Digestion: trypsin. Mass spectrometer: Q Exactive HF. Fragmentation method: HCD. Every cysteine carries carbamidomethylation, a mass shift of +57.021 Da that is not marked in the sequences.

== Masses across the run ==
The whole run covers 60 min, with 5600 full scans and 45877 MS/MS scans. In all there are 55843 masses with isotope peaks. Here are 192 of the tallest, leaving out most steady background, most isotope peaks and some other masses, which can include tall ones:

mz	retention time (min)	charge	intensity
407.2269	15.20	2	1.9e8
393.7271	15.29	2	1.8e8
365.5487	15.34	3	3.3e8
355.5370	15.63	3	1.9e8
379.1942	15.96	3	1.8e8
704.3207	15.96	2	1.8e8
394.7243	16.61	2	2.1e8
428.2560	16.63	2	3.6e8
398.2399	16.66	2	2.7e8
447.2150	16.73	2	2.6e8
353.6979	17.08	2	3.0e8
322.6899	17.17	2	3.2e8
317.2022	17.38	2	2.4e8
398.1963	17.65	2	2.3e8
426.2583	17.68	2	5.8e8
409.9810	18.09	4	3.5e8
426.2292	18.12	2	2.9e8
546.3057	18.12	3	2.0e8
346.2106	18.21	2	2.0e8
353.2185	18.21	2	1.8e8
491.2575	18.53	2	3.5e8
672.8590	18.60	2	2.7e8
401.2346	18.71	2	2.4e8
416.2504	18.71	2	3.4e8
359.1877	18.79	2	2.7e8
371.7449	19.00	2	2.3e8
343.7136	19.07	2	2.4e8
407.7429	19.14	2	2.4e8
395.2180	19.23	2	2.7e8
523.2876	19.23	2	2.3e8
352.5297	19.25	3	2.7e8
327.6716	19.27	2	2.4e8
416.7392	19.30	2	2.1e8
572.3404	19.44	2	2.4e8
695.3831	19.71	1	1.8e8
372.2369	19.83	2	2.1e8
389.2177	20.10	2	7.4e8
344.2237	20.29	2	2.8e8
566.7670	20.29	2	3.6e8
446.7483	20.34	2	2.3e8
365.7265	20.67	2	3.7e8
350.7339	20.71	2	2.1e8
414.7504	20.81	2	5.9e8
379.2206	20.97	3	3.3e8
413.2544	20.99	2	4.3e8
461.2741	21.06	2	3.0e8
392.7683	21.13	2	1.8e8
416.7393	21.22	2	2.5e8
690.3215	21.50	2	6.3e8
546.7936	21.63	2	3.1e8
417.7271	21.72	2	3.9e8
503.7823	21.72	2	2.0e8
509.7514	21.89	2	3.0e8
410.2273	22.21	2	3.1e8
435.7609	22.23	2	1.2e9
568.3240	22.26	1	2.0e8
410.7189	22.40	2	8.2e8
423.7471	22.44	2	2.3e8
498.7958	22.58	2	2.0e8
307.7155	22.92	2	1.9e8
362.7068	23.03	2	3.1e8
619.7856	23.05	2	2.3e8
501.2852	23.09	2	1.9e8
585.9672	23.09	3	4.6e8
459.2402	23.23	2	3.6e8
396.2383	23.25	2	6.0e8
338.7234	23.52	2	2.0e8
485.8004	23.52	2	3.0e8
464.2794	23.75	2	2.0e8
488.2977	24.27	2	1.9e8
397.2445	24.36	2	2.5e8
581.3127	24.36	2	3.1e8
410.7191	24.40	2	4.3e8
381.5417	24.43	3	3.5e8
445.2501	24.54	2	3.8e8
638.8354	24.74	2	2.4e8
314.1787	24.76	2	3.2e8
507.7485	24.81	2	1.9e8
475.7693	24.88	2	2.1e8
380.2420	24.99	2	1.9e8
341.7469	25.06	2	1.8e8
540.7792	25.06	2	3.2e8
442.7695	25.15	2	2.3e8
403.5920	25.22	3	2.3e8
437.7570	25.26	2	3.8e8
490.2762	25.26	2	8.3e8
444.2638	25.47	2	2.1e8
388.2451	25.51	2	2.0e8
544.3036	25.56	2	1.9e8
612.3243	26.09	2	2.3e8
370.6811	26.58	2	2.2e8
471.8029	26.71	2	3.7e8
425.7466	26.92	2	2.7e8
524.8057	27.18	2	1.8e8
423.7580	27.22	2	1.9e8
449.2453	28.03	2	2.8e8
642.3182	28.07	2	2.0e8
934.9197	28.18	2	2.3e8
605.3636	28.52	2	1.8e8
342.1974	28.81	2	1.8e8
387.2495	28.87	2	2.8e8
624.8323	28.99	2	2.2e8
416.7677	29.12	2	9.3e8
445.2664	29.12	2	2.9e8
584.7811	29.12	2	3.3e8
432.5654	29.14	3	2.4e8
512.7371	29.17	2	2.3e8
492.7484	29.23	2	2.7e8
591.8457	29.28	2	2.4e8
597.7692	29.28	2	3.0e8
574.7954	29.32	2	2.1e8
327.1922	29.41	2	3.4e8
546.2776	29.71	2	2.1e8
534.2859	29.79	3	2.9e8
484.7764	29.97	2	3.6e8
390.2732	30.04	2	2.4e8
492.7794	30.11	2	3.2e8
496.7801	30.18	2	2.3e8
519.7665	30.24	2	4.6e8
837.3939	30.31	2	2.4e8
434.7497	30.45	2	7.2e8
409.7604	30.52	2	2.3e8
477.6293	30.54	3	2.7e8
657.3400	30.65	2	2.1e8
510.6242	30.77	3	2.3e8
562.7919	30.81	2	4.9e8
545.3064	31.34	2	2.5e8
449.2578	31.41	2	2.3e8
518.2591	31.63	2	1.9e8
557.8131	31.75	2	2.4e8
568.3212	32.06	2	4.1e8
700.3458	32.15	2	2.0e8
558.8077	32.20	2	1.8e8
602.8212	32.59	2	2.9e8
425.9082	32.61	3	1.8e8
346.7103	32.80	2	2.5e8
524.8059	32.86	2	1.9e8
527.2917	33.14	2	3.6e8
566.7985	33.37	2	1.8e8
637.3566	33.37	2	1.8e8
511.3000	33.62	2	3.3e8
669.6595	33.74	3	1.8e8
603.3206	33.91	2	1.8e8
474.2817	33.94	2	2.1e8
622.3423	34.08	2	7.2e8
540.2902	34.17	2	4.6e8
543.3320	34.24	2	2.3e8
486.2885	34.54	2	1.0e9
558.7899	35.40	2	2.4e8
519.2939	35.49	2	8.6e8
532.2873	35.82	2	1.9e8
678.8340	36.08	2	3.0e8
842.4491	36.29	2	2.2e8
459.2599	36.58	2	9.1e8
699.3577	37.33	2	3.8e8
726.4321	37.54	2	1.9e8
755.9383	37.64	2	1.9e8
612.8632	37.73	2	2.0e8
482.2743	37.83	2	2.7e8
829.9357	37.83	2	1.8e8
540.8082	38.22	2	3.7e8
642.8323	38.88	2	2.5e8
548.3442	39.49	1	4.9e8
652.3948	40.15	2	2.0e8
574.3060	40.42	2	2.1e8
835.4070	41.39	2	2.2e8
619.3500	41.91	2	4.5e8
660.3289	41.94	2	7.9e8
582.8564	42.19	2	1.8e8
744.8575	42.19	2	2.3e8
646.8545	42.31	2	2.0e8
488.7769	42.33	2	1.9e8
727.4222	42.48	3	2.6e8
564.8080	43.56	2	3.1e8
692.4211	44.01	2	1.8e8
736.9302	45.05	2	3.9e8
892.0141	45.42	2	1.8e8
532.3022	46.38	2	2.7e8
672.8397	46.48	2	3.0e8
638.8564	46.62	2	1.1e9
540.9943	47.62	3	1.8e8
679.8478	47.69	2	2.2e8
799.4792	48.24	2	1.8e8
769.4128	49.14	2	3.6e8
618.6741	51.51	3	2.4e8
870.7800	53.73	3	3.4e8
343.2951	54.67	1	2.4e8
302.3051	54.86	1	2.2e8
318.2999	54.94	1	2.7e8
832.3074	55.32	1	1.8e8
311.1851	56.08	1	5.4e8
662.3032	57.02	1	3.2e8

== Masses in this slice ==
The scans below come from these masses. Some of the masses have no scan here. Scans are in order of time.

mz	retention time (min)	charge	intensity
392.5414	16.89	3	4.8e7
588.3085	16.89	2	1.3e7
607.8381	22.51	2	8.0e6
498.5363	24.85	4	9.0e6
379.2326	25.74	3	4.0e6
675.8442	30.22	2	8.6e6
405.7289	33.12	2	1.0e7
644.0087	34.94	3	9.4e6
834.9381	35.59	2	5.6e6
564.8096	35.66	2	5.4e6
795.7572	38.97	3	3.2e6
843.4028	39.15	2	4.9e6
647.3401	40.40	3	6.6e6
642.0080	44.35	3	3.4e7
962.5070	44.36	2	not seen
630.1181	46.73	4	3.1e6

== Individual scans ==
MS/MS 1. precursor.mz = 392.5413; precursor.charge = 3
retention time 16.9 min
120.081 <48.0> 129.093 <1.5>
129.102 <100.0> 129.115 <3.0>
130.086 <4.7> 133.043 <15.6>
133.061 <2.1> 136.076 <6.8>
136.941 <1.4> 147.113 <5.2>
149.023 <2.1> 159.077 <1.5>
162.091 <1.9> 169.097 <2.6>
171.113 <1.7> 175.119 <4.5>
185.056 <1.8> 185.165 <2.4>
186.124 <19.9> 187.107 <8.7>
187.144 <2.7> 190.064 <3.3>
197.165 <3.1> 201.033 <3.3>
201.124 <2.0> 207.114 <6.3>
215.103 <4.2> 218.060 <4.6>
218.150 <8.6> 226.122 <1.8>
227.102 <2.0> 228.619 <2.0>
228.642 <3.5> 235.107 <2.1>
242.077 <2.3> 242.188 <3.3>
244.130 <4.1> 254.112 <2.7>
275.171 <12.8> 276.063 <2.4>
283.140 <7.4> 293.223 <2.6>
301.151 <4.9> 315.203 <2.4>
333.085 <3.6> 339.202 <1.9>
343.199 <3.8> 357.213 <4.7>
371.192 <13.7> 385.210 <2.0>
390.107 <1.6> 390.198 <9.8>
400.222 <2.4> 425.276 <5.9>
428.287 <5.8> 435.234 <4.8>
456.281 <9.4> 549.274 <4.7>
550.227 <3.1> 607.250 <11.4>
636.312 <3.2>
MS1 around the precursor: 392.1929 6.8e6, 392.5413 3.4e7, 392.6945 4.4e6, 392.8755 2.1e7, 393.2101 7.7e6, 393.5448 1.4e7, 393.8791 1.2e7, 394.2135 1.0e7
Likeliest peptide: IKDVLGCDGKA
ID confidence: confident
Annotated peaks: y2 (218.150); y3 (275.171); y4 (390.198); y5 (550.227); y6 (607.250); b2 (242.188); b3 (357.213); b4 (456.281); b4++ (228.642); y2-NH3 (201.124); b3-H2O (339.202); a4 (428.287); imm C(cam) (133.043)

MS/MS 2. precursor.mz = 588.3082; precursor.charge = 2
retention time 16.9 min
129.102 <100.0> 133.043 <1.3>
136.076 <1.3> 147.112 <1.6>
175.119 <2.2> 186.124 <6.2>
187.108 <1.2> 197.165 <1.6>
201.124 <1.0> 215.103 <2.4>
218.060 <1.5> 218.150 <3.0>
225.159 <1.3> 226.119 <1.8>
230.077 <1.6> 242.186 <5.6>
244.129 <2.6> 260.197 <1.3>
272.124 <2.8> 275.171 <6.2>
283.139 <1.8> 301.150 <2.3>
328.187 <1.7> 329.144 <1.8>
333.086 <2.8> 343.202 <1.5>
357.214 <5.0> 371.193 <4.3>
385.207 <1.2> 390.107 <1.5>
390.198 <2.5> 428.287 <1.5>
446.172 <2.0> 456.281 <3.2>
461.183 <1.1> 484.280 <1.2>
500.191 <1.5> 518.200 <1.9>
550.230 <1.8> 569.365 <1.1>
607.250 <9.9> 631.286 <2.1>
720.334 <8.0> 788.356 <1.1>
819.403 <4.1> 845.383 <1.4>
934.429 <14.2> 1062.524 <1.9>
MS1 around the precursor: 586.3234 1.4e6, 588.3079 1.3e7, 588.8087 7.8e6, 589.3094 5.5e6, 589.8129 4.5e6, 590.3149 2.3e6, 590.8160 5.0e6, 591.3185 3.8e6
The same neutral mass as scan 1, in a different charge state and at about the same time. Shared peaks include scan 1's b2, b3, b4, y2, y3, y4, y5 and y6.
Likeliest peptide: IKDVLGCDGKA
ID confidence: confident
Annotated peaks: y2 (218.150); y3 (275.171); y4 (390.198); y5 (550.230); y6 (607.250); y7 (720.334); y8 (819.403); y9 (934.429); y10 (1062.524); b2 (242.186); b3 (357.214); b4 (456.281); b5 (569.365); y2-NH3 (201.124); b2-NH3 (225.159); a4 (428.287); int. DGK (301.150); int. DVL (328.187); int. GCD (333.086); int. DVLG (385.207); int. GCDG (390.107); int. LGCD (446.172); int. CDGK (461.183); imm C(cam) (133.043)

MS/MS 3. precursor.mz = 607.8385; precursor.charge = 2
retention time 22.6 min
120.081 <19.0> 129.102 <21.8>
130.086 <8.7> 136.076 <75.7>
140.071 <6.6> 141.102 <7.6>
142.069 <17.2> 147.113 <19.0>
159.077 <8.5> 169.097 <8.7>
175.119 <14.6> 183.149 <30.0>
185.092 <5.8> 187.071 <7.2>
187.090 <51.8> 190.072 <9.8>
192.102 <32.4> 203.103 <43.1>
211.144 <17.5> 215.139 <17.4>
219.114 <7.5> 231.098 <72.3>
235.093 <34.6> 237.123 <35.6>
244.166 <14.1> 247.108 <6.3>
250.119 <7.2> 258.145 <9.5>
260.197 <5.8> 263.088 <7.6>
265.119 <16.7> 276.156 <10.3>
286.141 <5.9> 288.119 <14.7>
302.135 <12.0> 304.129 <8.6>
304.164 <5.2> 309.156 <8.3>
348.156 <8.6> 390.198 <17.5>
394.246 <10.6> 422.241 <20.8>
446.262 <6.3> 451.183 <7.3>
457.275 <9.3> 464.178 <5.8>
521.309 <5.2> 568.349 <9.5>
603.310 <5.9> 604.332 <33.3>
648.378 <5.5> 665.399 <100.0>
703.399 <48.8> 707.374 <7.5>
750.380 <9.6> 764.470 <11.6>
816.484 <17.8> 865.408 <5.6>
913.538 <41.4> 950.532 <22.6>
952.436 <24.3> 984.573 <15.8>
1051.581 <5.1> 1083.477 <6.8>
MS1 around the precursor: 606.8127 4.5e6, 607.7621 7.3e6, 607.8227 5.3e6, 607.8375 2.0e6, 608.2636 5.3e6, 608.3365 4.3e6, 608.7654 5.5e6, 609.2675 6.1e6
Likeliest peptide: TEAPIVGTGIEK
ID confidence: probable
Annotated peaks: y1 (147.113); y2 (276.156); y4 (446.262); y6 (604.332); y7 (703.399); y8 (816.484); y9 (913.538); y9++ (457.275); y10 (984.573); b2 (231.098); b3 (302.135); y1-H2O (129.102); y1-NH3 (130.086); y2-H2O (258.145); a2 (203.103)
Looks chimeric with: YTGEVPPNLPK (2+, m/z 607.82): y2 (244.166); b2 (265.119); b4 (451.183); y5 (568.349); y6 (665.399); y7 (764.470); y9 (950.532); y10 (1051.581)

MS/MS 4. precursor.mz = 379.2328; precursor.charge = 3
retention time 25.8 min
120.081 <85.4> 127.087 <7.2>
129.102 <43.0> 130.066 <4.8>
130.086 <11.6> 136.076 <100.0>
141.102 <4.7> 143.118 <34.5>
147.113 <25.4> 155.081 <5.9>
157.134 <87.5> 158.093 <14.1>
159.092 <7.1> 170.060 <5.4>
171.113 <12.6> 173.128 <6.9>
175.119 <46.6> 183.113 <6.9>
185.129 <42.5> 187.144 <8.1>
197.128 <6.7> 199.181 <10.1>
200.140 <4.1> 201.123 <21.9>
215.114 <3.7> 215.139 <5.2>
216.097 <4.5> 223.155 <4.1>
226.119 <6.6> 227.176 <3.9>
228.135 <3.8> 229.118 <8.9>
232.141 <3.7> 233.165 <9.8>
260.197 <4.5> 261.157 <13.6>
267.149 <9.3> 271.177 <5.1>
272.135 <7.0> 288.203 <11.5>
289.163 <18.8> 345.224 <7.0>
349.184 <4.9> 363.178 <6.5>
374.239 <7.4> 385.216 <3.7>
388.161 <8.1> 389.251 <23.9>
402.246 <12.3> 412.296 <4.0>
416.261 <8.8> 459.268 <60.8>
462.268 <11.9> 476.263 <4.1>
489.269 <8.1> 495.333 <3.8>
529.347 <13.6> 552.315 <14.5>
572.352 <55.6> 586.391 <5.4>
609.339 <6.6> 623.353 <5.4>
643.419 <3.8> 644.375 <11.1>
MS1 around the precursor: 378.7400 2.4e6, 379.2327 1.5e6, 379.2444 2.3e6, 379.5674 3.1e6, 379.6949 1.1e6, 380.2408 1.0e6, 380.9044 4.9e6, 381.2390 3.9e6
Likeliest peptide: KLGLTAYTLR
ID confidence: confident
Annotated peaks: y1 (175.119); y2 (288.203); y3 (389.251); y4 (552.315); y5 (623.353); b4 (412.296); y1-NH3 (158.093); y2-NH3 (271.177); b3-H2O++ (141.102); b5-H2O (495.333); imm Y (136.076)

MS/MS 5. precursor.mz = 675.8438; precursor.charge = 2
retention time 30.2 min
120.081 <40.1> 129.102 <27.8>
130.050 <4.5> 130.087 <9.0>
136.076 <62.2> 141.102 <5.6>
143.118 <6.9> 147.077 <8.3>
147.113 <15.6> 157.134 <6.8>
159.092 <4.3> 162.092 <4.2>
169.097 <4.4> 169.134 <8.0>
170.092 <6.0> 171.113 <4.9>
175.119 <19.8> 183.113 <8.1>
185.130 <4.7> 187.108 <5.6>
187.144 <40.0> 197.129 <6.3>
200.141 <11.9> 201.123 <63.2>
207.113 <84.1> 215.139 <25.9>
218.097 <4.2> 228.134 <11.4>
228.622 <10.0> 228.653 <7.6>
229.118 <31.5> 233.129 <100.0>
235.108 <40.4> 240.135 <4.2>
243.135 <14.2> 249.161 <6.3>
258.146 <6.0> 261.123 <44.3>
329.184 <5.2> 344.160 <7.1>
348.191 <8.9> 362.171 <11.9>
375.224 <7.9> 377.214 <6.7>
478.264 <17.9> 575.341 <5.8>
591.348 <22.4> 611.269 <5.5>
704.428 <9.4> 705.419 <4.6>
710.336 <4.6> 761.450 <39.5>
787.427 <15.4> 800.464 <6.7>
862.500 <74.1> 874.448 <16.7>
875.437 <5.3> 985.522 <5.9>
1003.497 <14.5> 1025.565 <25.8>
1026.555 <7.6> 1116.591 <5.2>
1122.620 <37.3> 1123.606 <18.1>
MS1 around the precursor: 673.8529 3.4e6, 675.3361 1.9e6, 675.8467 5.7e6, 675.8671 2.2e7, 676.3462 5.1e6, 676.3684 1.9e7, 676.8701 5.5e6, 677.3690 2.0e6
Likeliest peptide: SFIESPDSLVEK
ID confidence: confident
Annotated peaks: y1 (147.113); y3 (375.224); y5 (575.341); y7 (787.427); y8 (874.448); y9 (1003.497); y10 (1116.591); b2 (235.108); b3 (348.191); y1-H2O (129.102); y1-NH3 (130.087); y2-H2O (258.146); a2 (207.113); imm F (120.081)

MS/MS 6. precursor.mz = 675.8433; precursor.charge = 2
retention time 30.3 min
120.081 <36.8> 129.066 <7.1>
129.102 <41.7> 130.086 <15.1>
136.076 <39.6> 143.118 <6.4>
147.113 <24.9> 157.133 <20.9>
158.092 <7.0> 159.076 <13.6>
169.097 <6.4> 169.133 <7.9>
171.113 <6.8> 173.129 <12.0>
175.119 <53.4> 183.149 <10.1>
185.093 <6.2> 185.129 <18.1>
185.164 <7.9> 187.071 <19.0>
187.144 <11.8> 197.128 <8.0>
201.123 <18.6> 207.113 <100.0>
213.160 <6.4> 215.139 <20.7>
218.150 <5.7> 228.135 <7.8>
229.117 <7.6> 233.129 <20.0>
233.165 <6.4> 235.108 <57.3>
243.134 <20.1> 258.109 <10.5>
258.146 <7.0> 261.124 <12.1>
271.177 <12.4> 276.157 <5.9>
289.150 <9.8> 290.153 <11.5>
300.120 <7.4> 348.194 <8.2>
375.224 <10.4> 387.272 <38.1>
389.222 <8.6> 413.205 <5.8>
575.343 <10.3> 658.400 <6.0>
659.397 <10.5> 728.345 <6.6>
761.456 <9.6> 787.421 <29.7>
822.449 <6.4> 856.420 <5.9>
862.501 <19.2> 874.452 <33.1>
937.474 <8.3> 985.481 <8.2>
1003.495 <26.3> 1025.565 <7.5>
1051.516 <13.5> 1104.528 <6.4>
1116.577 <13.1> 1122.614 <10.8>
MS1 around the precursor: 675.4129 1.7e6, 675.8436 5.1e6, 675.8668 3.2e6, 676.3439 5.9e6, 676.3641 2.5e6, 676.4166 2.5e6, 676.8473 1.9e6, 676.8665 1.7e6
Same precursor as scan 5 and at about the same time. The peaks in common include that scan's b3, y1, y3, y5, y7, y8, y9 and y10.
Likeliest peptide: SFIESPDSLVEK
ID confidence: confident
Annotated peaks: y1 (147.113); y2 (276.157); y3 (375.224); y5 (575.343); y7 (787.421); y8 (874.452); y9 (1003.495); y10 (1116.577); b2 (235.108); b3 (348.194); y1-H2O (129.102); y1-NH3 (130.086); y2-H2O (258.146); y9-H2O (985.481); a2 (207.113); int. SPD (300.120); int. PDSL (413.205); imm F (120.081)

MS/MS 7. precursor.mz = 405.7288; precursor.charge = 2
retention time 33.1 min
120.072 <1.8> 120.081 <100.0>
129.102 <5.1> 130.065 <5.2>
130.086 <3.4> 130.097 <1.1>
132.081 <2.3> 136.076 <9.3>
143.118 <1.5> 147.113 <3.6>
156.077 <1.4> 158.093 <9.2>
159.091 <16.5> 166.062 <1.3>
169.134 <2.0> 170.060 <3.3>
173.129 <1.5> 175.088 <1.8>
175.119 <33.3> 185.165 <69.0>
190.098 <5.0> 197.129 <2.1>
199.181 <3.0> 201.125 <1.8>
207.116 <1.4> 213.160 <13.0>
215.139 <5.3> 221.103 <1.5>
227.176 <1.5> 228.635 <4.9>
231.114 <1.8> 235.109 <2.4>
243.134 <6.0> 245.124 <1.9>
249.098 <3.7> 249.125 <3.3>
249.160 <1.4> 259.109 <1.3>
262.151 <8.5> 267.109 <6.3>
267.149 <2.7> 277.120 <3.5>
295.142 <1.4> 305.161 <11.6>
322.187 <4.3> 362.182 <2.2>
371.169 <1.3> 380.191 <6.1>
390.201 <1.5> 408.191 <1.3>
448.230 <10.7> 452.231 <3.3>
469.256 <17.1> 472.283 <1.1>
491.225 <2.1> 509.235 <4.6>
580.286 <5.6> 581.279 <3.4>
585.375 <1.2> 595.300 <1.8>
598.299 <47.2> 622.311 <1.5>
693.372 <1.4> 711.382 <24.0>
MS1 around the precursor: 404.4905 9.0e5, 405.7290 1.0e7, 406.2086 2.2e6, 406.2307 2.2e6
Likeliest peptide: unassigned

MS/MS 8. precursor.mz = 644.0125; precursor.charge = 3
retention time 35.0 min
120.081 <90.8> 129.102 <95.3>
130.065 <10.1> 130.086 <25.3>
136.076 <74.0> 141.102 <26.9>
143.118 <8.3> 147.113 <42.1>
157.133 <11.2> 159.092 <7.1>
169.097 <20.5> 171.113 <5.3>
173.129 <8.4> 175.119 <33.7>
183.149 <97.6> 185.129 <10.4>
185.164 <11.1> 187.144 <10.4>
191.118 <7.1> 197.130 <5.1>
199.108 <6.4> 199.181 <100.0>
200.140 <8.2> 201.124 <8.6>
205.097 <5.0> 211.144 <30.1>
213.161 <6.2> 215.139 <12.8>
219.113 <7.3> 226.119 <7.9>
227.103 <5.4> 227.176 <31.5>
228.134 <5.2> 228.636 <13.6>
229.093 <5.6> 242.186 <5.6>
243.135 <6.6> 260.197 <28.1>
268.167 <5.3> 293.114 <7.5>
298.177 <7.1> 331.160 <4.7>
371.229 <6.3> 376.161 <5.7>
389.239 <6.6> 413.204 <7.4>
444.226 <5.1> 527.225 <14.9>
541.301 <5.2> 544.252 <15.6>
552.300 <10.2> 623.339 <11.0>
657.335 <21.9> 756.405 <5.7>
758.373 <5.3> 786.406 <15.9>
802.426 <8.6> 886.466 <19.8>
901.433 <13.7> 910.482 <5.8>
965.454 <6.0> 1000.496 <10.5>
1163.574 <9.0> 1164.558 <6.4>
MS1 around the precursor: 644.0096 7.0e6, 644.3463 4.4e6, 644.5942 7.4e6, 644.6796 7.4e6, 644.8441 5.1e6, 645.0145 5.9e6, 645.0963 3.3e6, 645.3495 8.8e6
Likeliest peptide: ILPISDKYVDYAYEIK
ID confidence: confident
Annotated peaks: y1 (147.113); y2 (260.197); y3 (389.239); y4 (552.300); y5 (623.339); y6 (786.406); y7 (901.433); y8 (1000.496); y9 (1163.574); b2 (227.176); y1-H2O (129.102); y1-NH3 (130.086); y2-H2O (242.186); y3-H2O (371.229); a2 (199.181); int. PIS (298.177); int. SDK (331.160); int. PISD (413.204); int. PISDK (541.301); imm Y (136.076)

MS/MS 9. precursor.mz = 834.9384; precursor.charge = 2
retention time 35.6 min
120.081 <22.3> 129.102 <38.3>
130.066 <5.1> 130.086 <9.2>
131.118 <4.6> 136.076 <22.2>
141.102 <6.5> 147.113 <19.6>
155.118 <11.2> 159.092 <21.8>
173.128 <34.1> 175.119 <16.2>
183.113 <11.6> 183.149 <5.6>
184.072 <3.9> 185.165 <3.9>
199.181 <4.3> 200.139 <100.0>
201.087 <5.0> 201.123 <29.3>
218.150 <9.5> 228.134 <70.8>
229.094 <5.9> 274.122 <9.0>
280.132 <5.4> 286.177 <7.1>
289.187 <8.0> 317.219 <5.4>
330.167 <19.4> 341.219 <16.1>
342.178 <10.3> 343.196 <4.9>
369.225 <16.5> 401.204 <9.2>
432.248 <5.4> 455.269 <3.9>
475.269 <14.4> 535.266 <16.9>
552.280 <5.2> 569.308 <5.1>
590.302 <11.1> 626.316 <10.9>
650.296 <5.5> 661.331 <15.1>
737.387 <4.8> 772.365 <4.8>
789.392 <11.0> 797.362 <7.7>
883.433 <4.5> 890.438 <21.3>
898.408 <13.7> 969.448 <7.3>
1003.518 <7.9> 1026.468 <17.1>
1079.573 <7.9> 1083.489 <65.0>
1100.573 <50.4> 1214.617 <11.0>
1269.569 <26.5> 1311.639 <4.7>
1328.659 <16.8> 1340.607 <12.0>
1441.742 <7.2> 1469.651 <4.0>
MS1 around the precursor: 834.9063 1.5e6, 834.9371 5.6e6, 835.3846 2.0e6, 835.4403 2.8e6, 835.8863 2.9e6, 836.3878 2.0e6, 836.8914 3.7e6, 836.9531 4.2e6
Likeliest peptide: NIINNPLTQADWAAK
ID confidence: confident
Annotated peaks: y1 (147.113); y2 (218.150); y3 (289.187); y4 (475.269); y6 (661.331); y7 (789.392); y8 (890.438); y9 (1003.518); y10 (1100.573); y11 (1214.617); y12 (1328.659); y13 (1441.742); b2 (228.134); b3 (341.219); b5 (569.308); y1-H2O (129.102); y1-NH3 (130.086); y2-NH3 (201.123); y7-NH3 (772.365); y12-NH3 (1311.639); b5-NH3 (552.280); a2 (200.139); int. NN (229.094); int. INN (342.178); int. LTQ (343.196); int. PLTQAD (626.316); imm W (159.092)

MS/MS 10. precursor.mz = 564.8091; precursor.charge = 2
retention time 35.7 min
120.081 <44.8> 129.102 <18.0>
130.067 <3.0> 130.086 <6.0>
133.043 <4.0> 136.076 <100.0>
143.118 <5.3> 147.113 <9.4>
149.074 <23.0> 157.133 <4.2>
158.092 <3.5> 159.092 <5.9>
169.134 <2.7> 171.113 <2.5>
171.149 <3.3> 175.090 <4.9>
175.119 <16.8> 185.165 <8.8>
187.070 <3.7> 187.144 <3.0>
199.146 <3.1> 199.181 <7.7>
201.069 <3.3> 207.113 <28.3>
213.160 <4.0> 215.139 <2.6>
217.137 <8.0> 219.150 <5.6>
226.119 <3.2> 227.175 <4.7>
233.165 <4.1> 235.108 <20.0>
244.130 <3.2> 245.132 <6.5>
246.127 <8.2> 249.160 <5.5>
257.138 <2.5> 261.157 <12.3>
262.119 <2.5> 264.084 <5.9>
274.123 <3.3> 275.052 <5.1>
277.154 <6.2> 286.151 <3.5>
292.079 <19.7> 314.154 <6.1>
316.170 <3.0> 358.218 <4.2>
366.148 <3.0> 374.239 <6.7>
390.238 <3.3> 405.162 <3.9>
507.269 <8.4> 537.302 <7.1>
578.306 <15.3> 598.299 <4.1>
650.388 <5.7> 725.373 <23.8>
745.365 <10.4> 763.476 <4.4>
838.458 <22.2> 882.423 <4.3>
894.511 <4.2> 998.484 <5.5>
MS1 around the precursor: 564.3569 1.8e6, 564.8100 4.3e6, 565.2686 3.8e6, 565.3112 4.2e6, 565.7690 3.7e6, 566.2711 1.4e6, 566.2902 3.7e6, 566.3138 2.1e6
Likeliest peptide: YAMLLYLNK
ID confidence: confident
Annotated peaks: y1 (147.113); y2 (261.157); y3 (374.239); y4 (537.302); y5 (650.388); y6 (763.476); y7 (894.511); b2 (235.108); b3 (366.148); y1-H2O (129.102); y1-NH3 (130.086); y2-NH3 (244.130); a2 (207.113); int. AML (316.170); int. MLL (358.218); int. LLY (390.238); imm Y (136.076)

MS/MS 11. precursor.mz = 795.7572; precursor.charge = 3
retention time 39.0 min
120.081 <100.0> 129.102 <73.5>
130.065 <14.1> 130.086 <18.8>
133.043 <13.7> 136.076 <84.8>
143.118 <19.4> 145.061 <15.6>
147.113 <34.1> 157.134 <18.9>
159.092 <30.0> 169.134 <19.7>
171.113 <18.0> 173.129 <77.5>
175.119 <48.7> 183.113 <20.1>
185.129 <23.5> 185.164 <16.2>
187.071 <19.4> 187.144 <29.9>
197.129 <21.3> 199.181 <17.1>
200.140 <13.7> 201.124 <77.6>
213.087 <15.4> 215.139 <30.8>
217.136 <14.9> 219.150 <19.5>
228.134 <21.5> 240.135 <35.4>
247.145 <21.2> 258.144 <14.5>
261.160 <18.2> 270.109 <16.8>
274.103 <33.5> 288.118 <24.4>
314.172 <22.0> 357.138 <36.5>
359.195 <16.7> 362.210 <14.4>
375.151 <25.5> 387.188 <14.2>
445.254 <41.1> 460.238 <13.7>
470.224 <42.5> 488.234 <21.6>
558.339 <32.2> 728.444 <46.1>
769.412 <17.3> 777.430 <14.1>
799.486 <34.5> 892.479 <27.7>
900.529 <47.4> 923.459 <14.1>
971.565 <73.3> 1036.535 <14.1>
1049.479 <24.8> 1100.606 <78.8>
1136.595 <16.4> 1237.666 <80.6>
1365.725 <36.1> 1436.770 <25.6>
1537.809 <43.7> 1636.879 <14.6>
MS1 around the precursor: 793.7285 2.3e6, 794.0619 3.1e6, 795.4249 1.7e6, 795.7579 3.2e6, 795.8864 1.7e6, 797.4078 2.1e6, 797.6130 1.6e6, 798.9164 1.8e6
Likeliest peptide: ISGETIFVTAQHEATAGIIGVNR at M+1
ID confidence: confident
Annotated peaks: y1 (175.119); y4 (445.254); y5 (558.339); y7 (728.444); y8 (799.486); y9 (900.529); y10 (971.565); y11 (1100.606); y12 (1237.666); y13 (1365.725); y14 (1436.770); y15 (1537.809); y15++ (769.412); y16 (1636.879); y17++ (892.479); b2 (201.124); b3 (258.144); b4 (387.188); b5 (488.234); b2-H2O (183.113); b3-H2O (240.135); b5-H2O (470.224); a2 (173.129); a4 (359.195); a5 (460.238); int. GI-CO (143.118); int. SG (145.061); int. GI (171.113); int. GE (187.071); int. TI-CO (187.144); int. TI-H2O (197.129); int. TI (215.139); int. FV-CO (219.150); int. FV (247.145); int. IF (261.160); int. GET-H2O (270.109); int. SGE (274.103); int. GET (288.118); int. TIF (362.210); int. SGET (375.151); imm F (120.081)

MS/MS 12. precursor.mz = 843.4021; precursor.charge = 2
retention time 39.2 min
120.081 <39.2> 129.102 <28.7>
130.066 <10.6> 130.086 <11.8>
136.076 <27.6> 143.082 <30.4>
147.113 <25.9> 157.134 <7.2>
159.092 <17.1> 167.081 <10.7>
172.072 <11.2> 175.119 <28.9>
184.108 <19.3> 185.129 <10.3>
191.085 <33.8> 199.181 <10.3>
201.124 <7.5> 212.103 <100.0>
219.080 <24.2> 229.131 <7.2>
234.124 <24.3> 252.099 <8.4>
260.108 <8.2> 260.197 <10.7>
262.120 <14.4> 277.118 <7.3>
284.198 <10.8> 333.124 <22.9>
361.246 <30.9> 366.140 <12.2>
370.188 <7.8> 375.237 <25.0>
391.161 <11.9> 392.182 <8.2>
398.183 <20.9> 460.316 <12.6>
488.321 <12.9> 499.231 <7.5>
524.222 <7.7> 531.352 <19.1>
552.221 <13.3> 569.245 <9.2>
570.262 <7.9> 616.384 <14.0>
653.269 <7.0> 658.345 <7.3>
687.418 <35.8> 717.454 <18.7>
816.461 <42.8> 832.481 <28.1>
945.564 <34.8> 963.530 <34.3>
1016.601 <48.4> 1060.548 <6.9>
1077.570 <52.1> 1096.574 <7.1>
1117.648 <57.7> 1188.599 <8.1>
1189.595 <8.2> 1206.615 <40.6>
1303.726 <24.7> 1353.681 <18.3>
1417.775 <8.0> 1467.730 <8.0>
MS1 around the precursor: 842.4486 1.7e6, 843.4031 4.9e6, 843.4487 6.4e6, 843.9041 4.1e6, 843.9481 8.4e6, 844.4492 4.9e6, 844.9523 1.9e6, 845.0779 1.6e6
Likeliest peptide: SMNFQ[+0.9840]NFEAQISLR
ID confidence: confident
Annotated peaks: y1 (175.119); y3 (375.237); y4 (488.321); y5 (616.384); y6 (687.418); y7 (816.461); y8 (963.530); y9 (1077.570); y10 (1206.615); y11 (1353.681); y12 (1467.730); b2 (219.080); b3 (333.124); y9-NH3 (1060.548); y10-H2O (1188.599); y10-NH3 (1189.595); a2 (191.085); int. NFQ[+0.9840] (391.161); imm F (120.081)

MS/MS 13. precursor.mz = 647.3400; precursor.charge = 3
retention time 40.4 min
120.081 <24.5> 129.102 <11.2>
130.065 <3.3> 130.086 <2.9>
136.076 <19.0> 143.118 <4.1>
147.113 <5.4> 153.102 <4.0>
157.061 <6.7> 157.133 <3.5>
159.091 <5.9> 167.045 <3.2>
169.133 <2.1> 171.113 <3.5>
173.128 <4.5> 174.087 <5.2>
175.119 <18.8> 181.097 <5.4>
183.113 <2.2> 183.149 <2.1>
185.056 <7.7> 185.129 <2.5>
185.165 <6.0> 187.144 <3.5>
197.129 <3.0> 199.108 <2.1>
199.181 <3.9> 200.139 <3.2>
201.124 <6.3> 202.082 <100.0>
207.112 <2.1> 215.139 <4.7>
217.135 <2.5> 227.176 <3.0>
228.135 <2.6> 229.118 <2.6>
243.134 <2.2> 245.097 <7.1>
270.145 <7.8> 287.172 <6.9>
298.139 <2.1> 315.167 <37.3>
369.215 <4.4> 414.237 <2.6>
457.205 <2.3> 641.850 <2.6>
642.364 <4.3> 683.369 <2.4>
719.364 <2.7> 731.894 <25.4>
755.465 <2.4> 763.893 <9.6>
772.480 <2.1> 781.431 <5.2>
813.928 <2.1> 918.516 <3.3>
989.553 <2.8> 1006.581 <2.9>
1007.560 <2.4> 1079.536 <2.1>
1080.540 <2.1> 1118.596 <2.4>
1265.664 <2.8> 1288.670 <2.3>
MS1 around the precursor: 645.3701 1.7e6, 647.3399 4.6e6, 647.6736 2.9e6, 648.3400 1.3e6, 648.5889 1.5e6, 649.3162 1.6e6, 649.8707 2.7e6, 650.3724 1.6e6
Likeliest peptide: SNIVPM[+15.9949]FEAYITNLRR
ID confidence: probable
Annotated peaks: y1 (175.119); y6 (772.480); y8 (1006.581); y10++ (641.850); y12++ (763.893); b2 (202.082); b3 (315.167); b4 (414.237); y5-NH3 (642.364); y7-NH3 (918.516); y8-NH3 (989.553); y9-NH3 (1118.596); y10-NH3 (1265.664); y12-CH4SO++ (731.894); b2-NH3 (185.056); b3-NH3 (298.139); a2 (174.087); a3 (287.172); int. VP-CO (169.133); int. IT-CO (187.144); int. VP (197.129); int. NI-CO (200.139); int. IT (215.139); int. NI (228.135); int. PM[+15.9949] (245.097); imm F (120.081); imm Y (136.076)

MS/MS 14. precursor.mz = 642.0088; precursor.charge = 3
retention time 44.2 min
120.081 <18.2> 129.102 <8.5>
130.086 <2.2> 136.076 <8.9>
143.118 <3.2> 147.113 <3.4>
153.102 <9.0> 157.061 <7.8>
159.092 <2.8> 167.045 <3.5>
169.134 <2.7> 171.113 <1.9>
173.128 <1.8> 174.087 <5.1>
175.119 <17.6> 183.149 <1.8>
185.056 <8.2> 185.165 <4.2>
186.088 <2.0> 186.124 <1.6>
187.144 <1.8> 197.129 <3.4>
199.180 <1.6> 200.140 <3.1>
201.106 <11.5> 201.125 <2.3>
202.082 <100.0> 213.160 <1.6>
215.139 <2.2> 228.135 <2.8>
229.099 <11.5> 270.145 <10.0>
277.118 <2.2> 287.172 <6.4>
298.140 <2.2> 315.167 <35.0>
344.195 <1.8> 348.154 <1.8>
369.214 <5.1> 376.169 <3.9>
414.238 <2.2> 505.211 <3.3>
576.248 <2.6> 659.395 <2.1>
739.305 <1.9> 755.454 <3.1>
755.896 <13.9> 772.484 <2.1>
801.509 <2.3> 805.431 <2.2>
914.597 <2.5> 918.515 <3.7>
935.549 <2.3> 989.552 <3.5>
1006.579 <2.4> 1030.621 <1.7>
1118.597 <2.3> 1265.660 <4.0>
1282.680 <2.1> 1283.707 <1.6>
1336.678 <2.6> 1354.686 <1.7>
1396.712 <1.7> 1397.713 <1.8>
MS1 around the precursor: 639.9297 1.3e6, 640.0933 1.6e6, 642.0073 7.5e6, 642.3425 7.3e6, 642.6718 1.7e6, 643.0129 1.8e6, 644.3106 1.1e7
Against scan 13, the neutral mass is about 15.99 Da lighter. Recurring here: scan 13's b2, b3, b4, y1, y6 and y8. Shifted by that mass, divided by the ion's charge: that scan's y12++ to 755.896.
Likeliest peptide: SNIVPMFEAYITNLRR
ID confidence: confident
Annotated peaks: y1 (175.119); y5 (659.395); y6 (772.484); y7 (935.549); y8 (1006.579); y10 (1282.680); y12++ (755.896); y13++ (805.431); b2 (202.082); b3 (315.167); b4 (414.238); y6-NH3 (755.454); y7-NH3 (918.515); y8-NH3 (989.552); y9-NH3 (1118.597); y10-NH3 (1265.660); y11-NH3 (1396.712); b2-NH3 (185.056); b3-NH3 (298.140); a2 (174.087); a3 (287.172); int. VP-CO (169.134); int. IV-CO (185.165); int. IT-CO (187.144); int. VP (197.129); int. NI-CO (200.140); int. PM-CO (201.106); int. IV (213.160); int. IT (215.139); int. NI (228.135); int. PM (229.099); int. FE (277.118); int. FEA (348.154); int. PMF (376.169); int. PMFE (505.211); int. PMFEA (576.248); imm F (120.081); imm Y (136.076); y11-NH3 isotope (1397.713)

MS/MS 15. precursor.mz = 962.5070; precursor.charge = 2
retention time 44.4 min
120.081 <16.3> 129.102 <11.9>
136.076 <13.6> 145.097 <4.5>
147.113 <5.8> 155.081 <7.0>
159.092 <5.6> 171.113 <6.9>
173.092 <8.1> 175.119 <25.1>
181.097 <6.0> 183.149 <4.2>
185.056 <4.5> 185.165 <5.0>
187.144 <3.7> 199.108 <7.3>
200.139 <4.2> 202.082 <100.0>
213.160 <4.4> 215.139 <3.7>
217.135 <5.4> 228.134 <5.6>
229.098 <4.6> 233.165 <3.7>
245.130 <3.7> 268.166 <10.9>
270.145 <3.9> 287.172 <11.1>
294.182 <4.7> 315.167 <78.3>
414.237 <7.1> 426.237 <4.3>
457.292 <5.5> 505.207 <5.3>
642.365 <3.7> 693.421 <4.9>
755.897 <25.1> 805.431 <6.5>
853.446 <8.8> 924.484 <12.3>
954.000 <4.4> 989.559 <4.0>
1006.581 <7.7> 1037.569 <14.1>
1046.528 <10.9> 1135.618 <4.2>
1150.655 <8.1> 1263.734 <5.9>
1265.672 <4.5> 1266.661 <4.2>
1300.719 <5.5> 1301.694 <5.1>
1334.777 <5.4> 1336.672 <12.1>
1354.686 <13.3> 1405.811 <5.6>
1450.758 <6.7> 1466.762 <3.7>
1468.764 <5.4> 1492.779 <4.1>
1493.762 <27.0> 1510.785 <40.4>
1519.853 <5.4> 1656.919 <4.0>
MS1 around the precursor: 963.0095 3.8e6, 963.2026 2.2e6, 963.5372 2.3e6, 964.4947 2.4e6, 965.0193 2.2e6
Same neutral mass as scan 14, in a different charge state and at about the same time. Recurring here: that scan's b2, b3, b4, y1, y8, y12++ and y13++.
Likeliest peptide: SNIVPMFEAYITNLRR
ID confidence: probable
Annotated peaks: y1 (175.119); y8 (1006.581); y9 (1135.618); y12 (1510.785); y12++ (755.897); y13++ (805.431); b2 (202.082); b3 (315.167); b4 (414.237); y5-NH3 (642.365); y8-NH3 (989.559); y10-NH3 (1265.672); y12-H2O (1492.779); y12-NH3 (1493.762); b2-NH3 (185.056); a3 (287.172); precursor-NH3++ (954.000); int. IV-CO (185.165); int. IT-CO (187.144); int. NI-CO (200.139); int. IV (213.160); int. IT (215.139); int. NI (228.134); imm F (120.081); imm Y (136.076)

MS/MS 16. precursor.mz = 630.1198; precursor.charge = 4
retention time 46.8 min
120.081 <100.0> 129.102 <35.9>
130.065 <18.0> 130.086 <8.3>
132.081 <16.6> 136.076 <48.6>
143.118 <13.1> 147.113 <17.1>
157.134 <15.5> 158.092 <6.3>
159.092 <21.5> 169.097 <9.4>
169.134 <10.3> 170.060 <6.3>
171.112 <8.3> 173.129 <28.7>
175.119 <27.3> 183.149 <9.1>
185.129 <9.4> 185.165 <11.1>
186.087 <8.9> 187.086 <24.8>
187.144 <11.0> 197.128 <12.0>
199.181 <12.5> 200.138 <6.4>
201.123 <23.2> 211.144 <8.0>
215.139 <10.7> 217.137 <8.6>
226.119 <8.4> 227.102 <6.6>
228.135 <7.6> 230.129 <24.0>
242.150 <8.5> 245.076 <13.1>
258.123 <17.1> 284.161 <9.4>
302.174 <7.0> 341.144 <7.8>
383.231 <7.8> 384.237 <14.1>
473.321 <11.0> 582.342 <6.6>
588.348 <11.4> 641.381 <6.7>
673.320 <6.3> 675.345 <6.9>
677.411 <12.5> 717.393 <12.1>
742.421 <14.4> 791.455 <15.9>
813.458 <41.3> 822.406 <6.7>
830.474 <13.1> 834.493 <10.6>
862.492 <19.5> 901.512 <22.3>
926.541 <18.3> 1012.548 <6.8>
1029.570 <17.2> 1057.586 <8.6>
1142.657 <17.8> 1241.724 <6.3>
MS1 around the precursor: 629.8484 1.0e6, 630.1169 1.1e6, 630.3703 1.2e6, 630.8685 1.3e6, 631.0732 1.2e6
Likeliest peptide: LRNPPVNALSLTVLQALEDGLKR
ID confidence: confident
Annotated peaks: y1 (175.119); y4 (473.321); y5 (588.348); y6 (717.393); y7 (830.474); y8 (901.512); y9 (1029.570); y10 (1142.657); y11 (1241.724); b3 (384.237); b6 (677.411); b7 (791.455); b8 (862.492); y1-NH3 (158.092); y3-NH3++ (200.138); y9-NH3 (1012.548); a8 (834.493); int. SLT-H2O (284.161); int. SLT (302.174)

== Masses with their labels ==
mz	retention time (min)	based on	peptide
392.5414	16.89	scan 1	IKDVLGCDGKA
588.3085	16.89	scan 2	IKDVLGCDGKA
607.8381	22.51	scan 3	TEAPIVGTGIEK
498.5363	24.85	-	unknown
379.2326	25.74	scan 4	KLGLTAYTLR
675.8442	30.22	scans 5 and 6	SFIESPDSLVEK
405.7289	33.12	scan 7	unknown
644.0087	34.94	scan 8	ILPISDKYVDYAYEIK
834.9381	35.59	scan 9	NIINNPLTQADWAAK
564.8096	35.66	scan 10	YAMLLYLNK
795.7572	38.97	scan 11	ISGETIFVTAQHEATAGIIGVNR at M+1
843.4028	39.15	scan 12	SMNFQ[+0.9840]NFEAQISLR
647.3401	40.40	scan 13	SNIVPM[+15.9949]FEAYITNLRR
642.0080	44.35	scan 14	SNIVPMFEAYITNLRR
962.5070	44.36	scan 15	SNIVPMFEAYITNLRR
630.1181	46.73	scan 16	LRNPPVNALSLTVLQALEDGLKR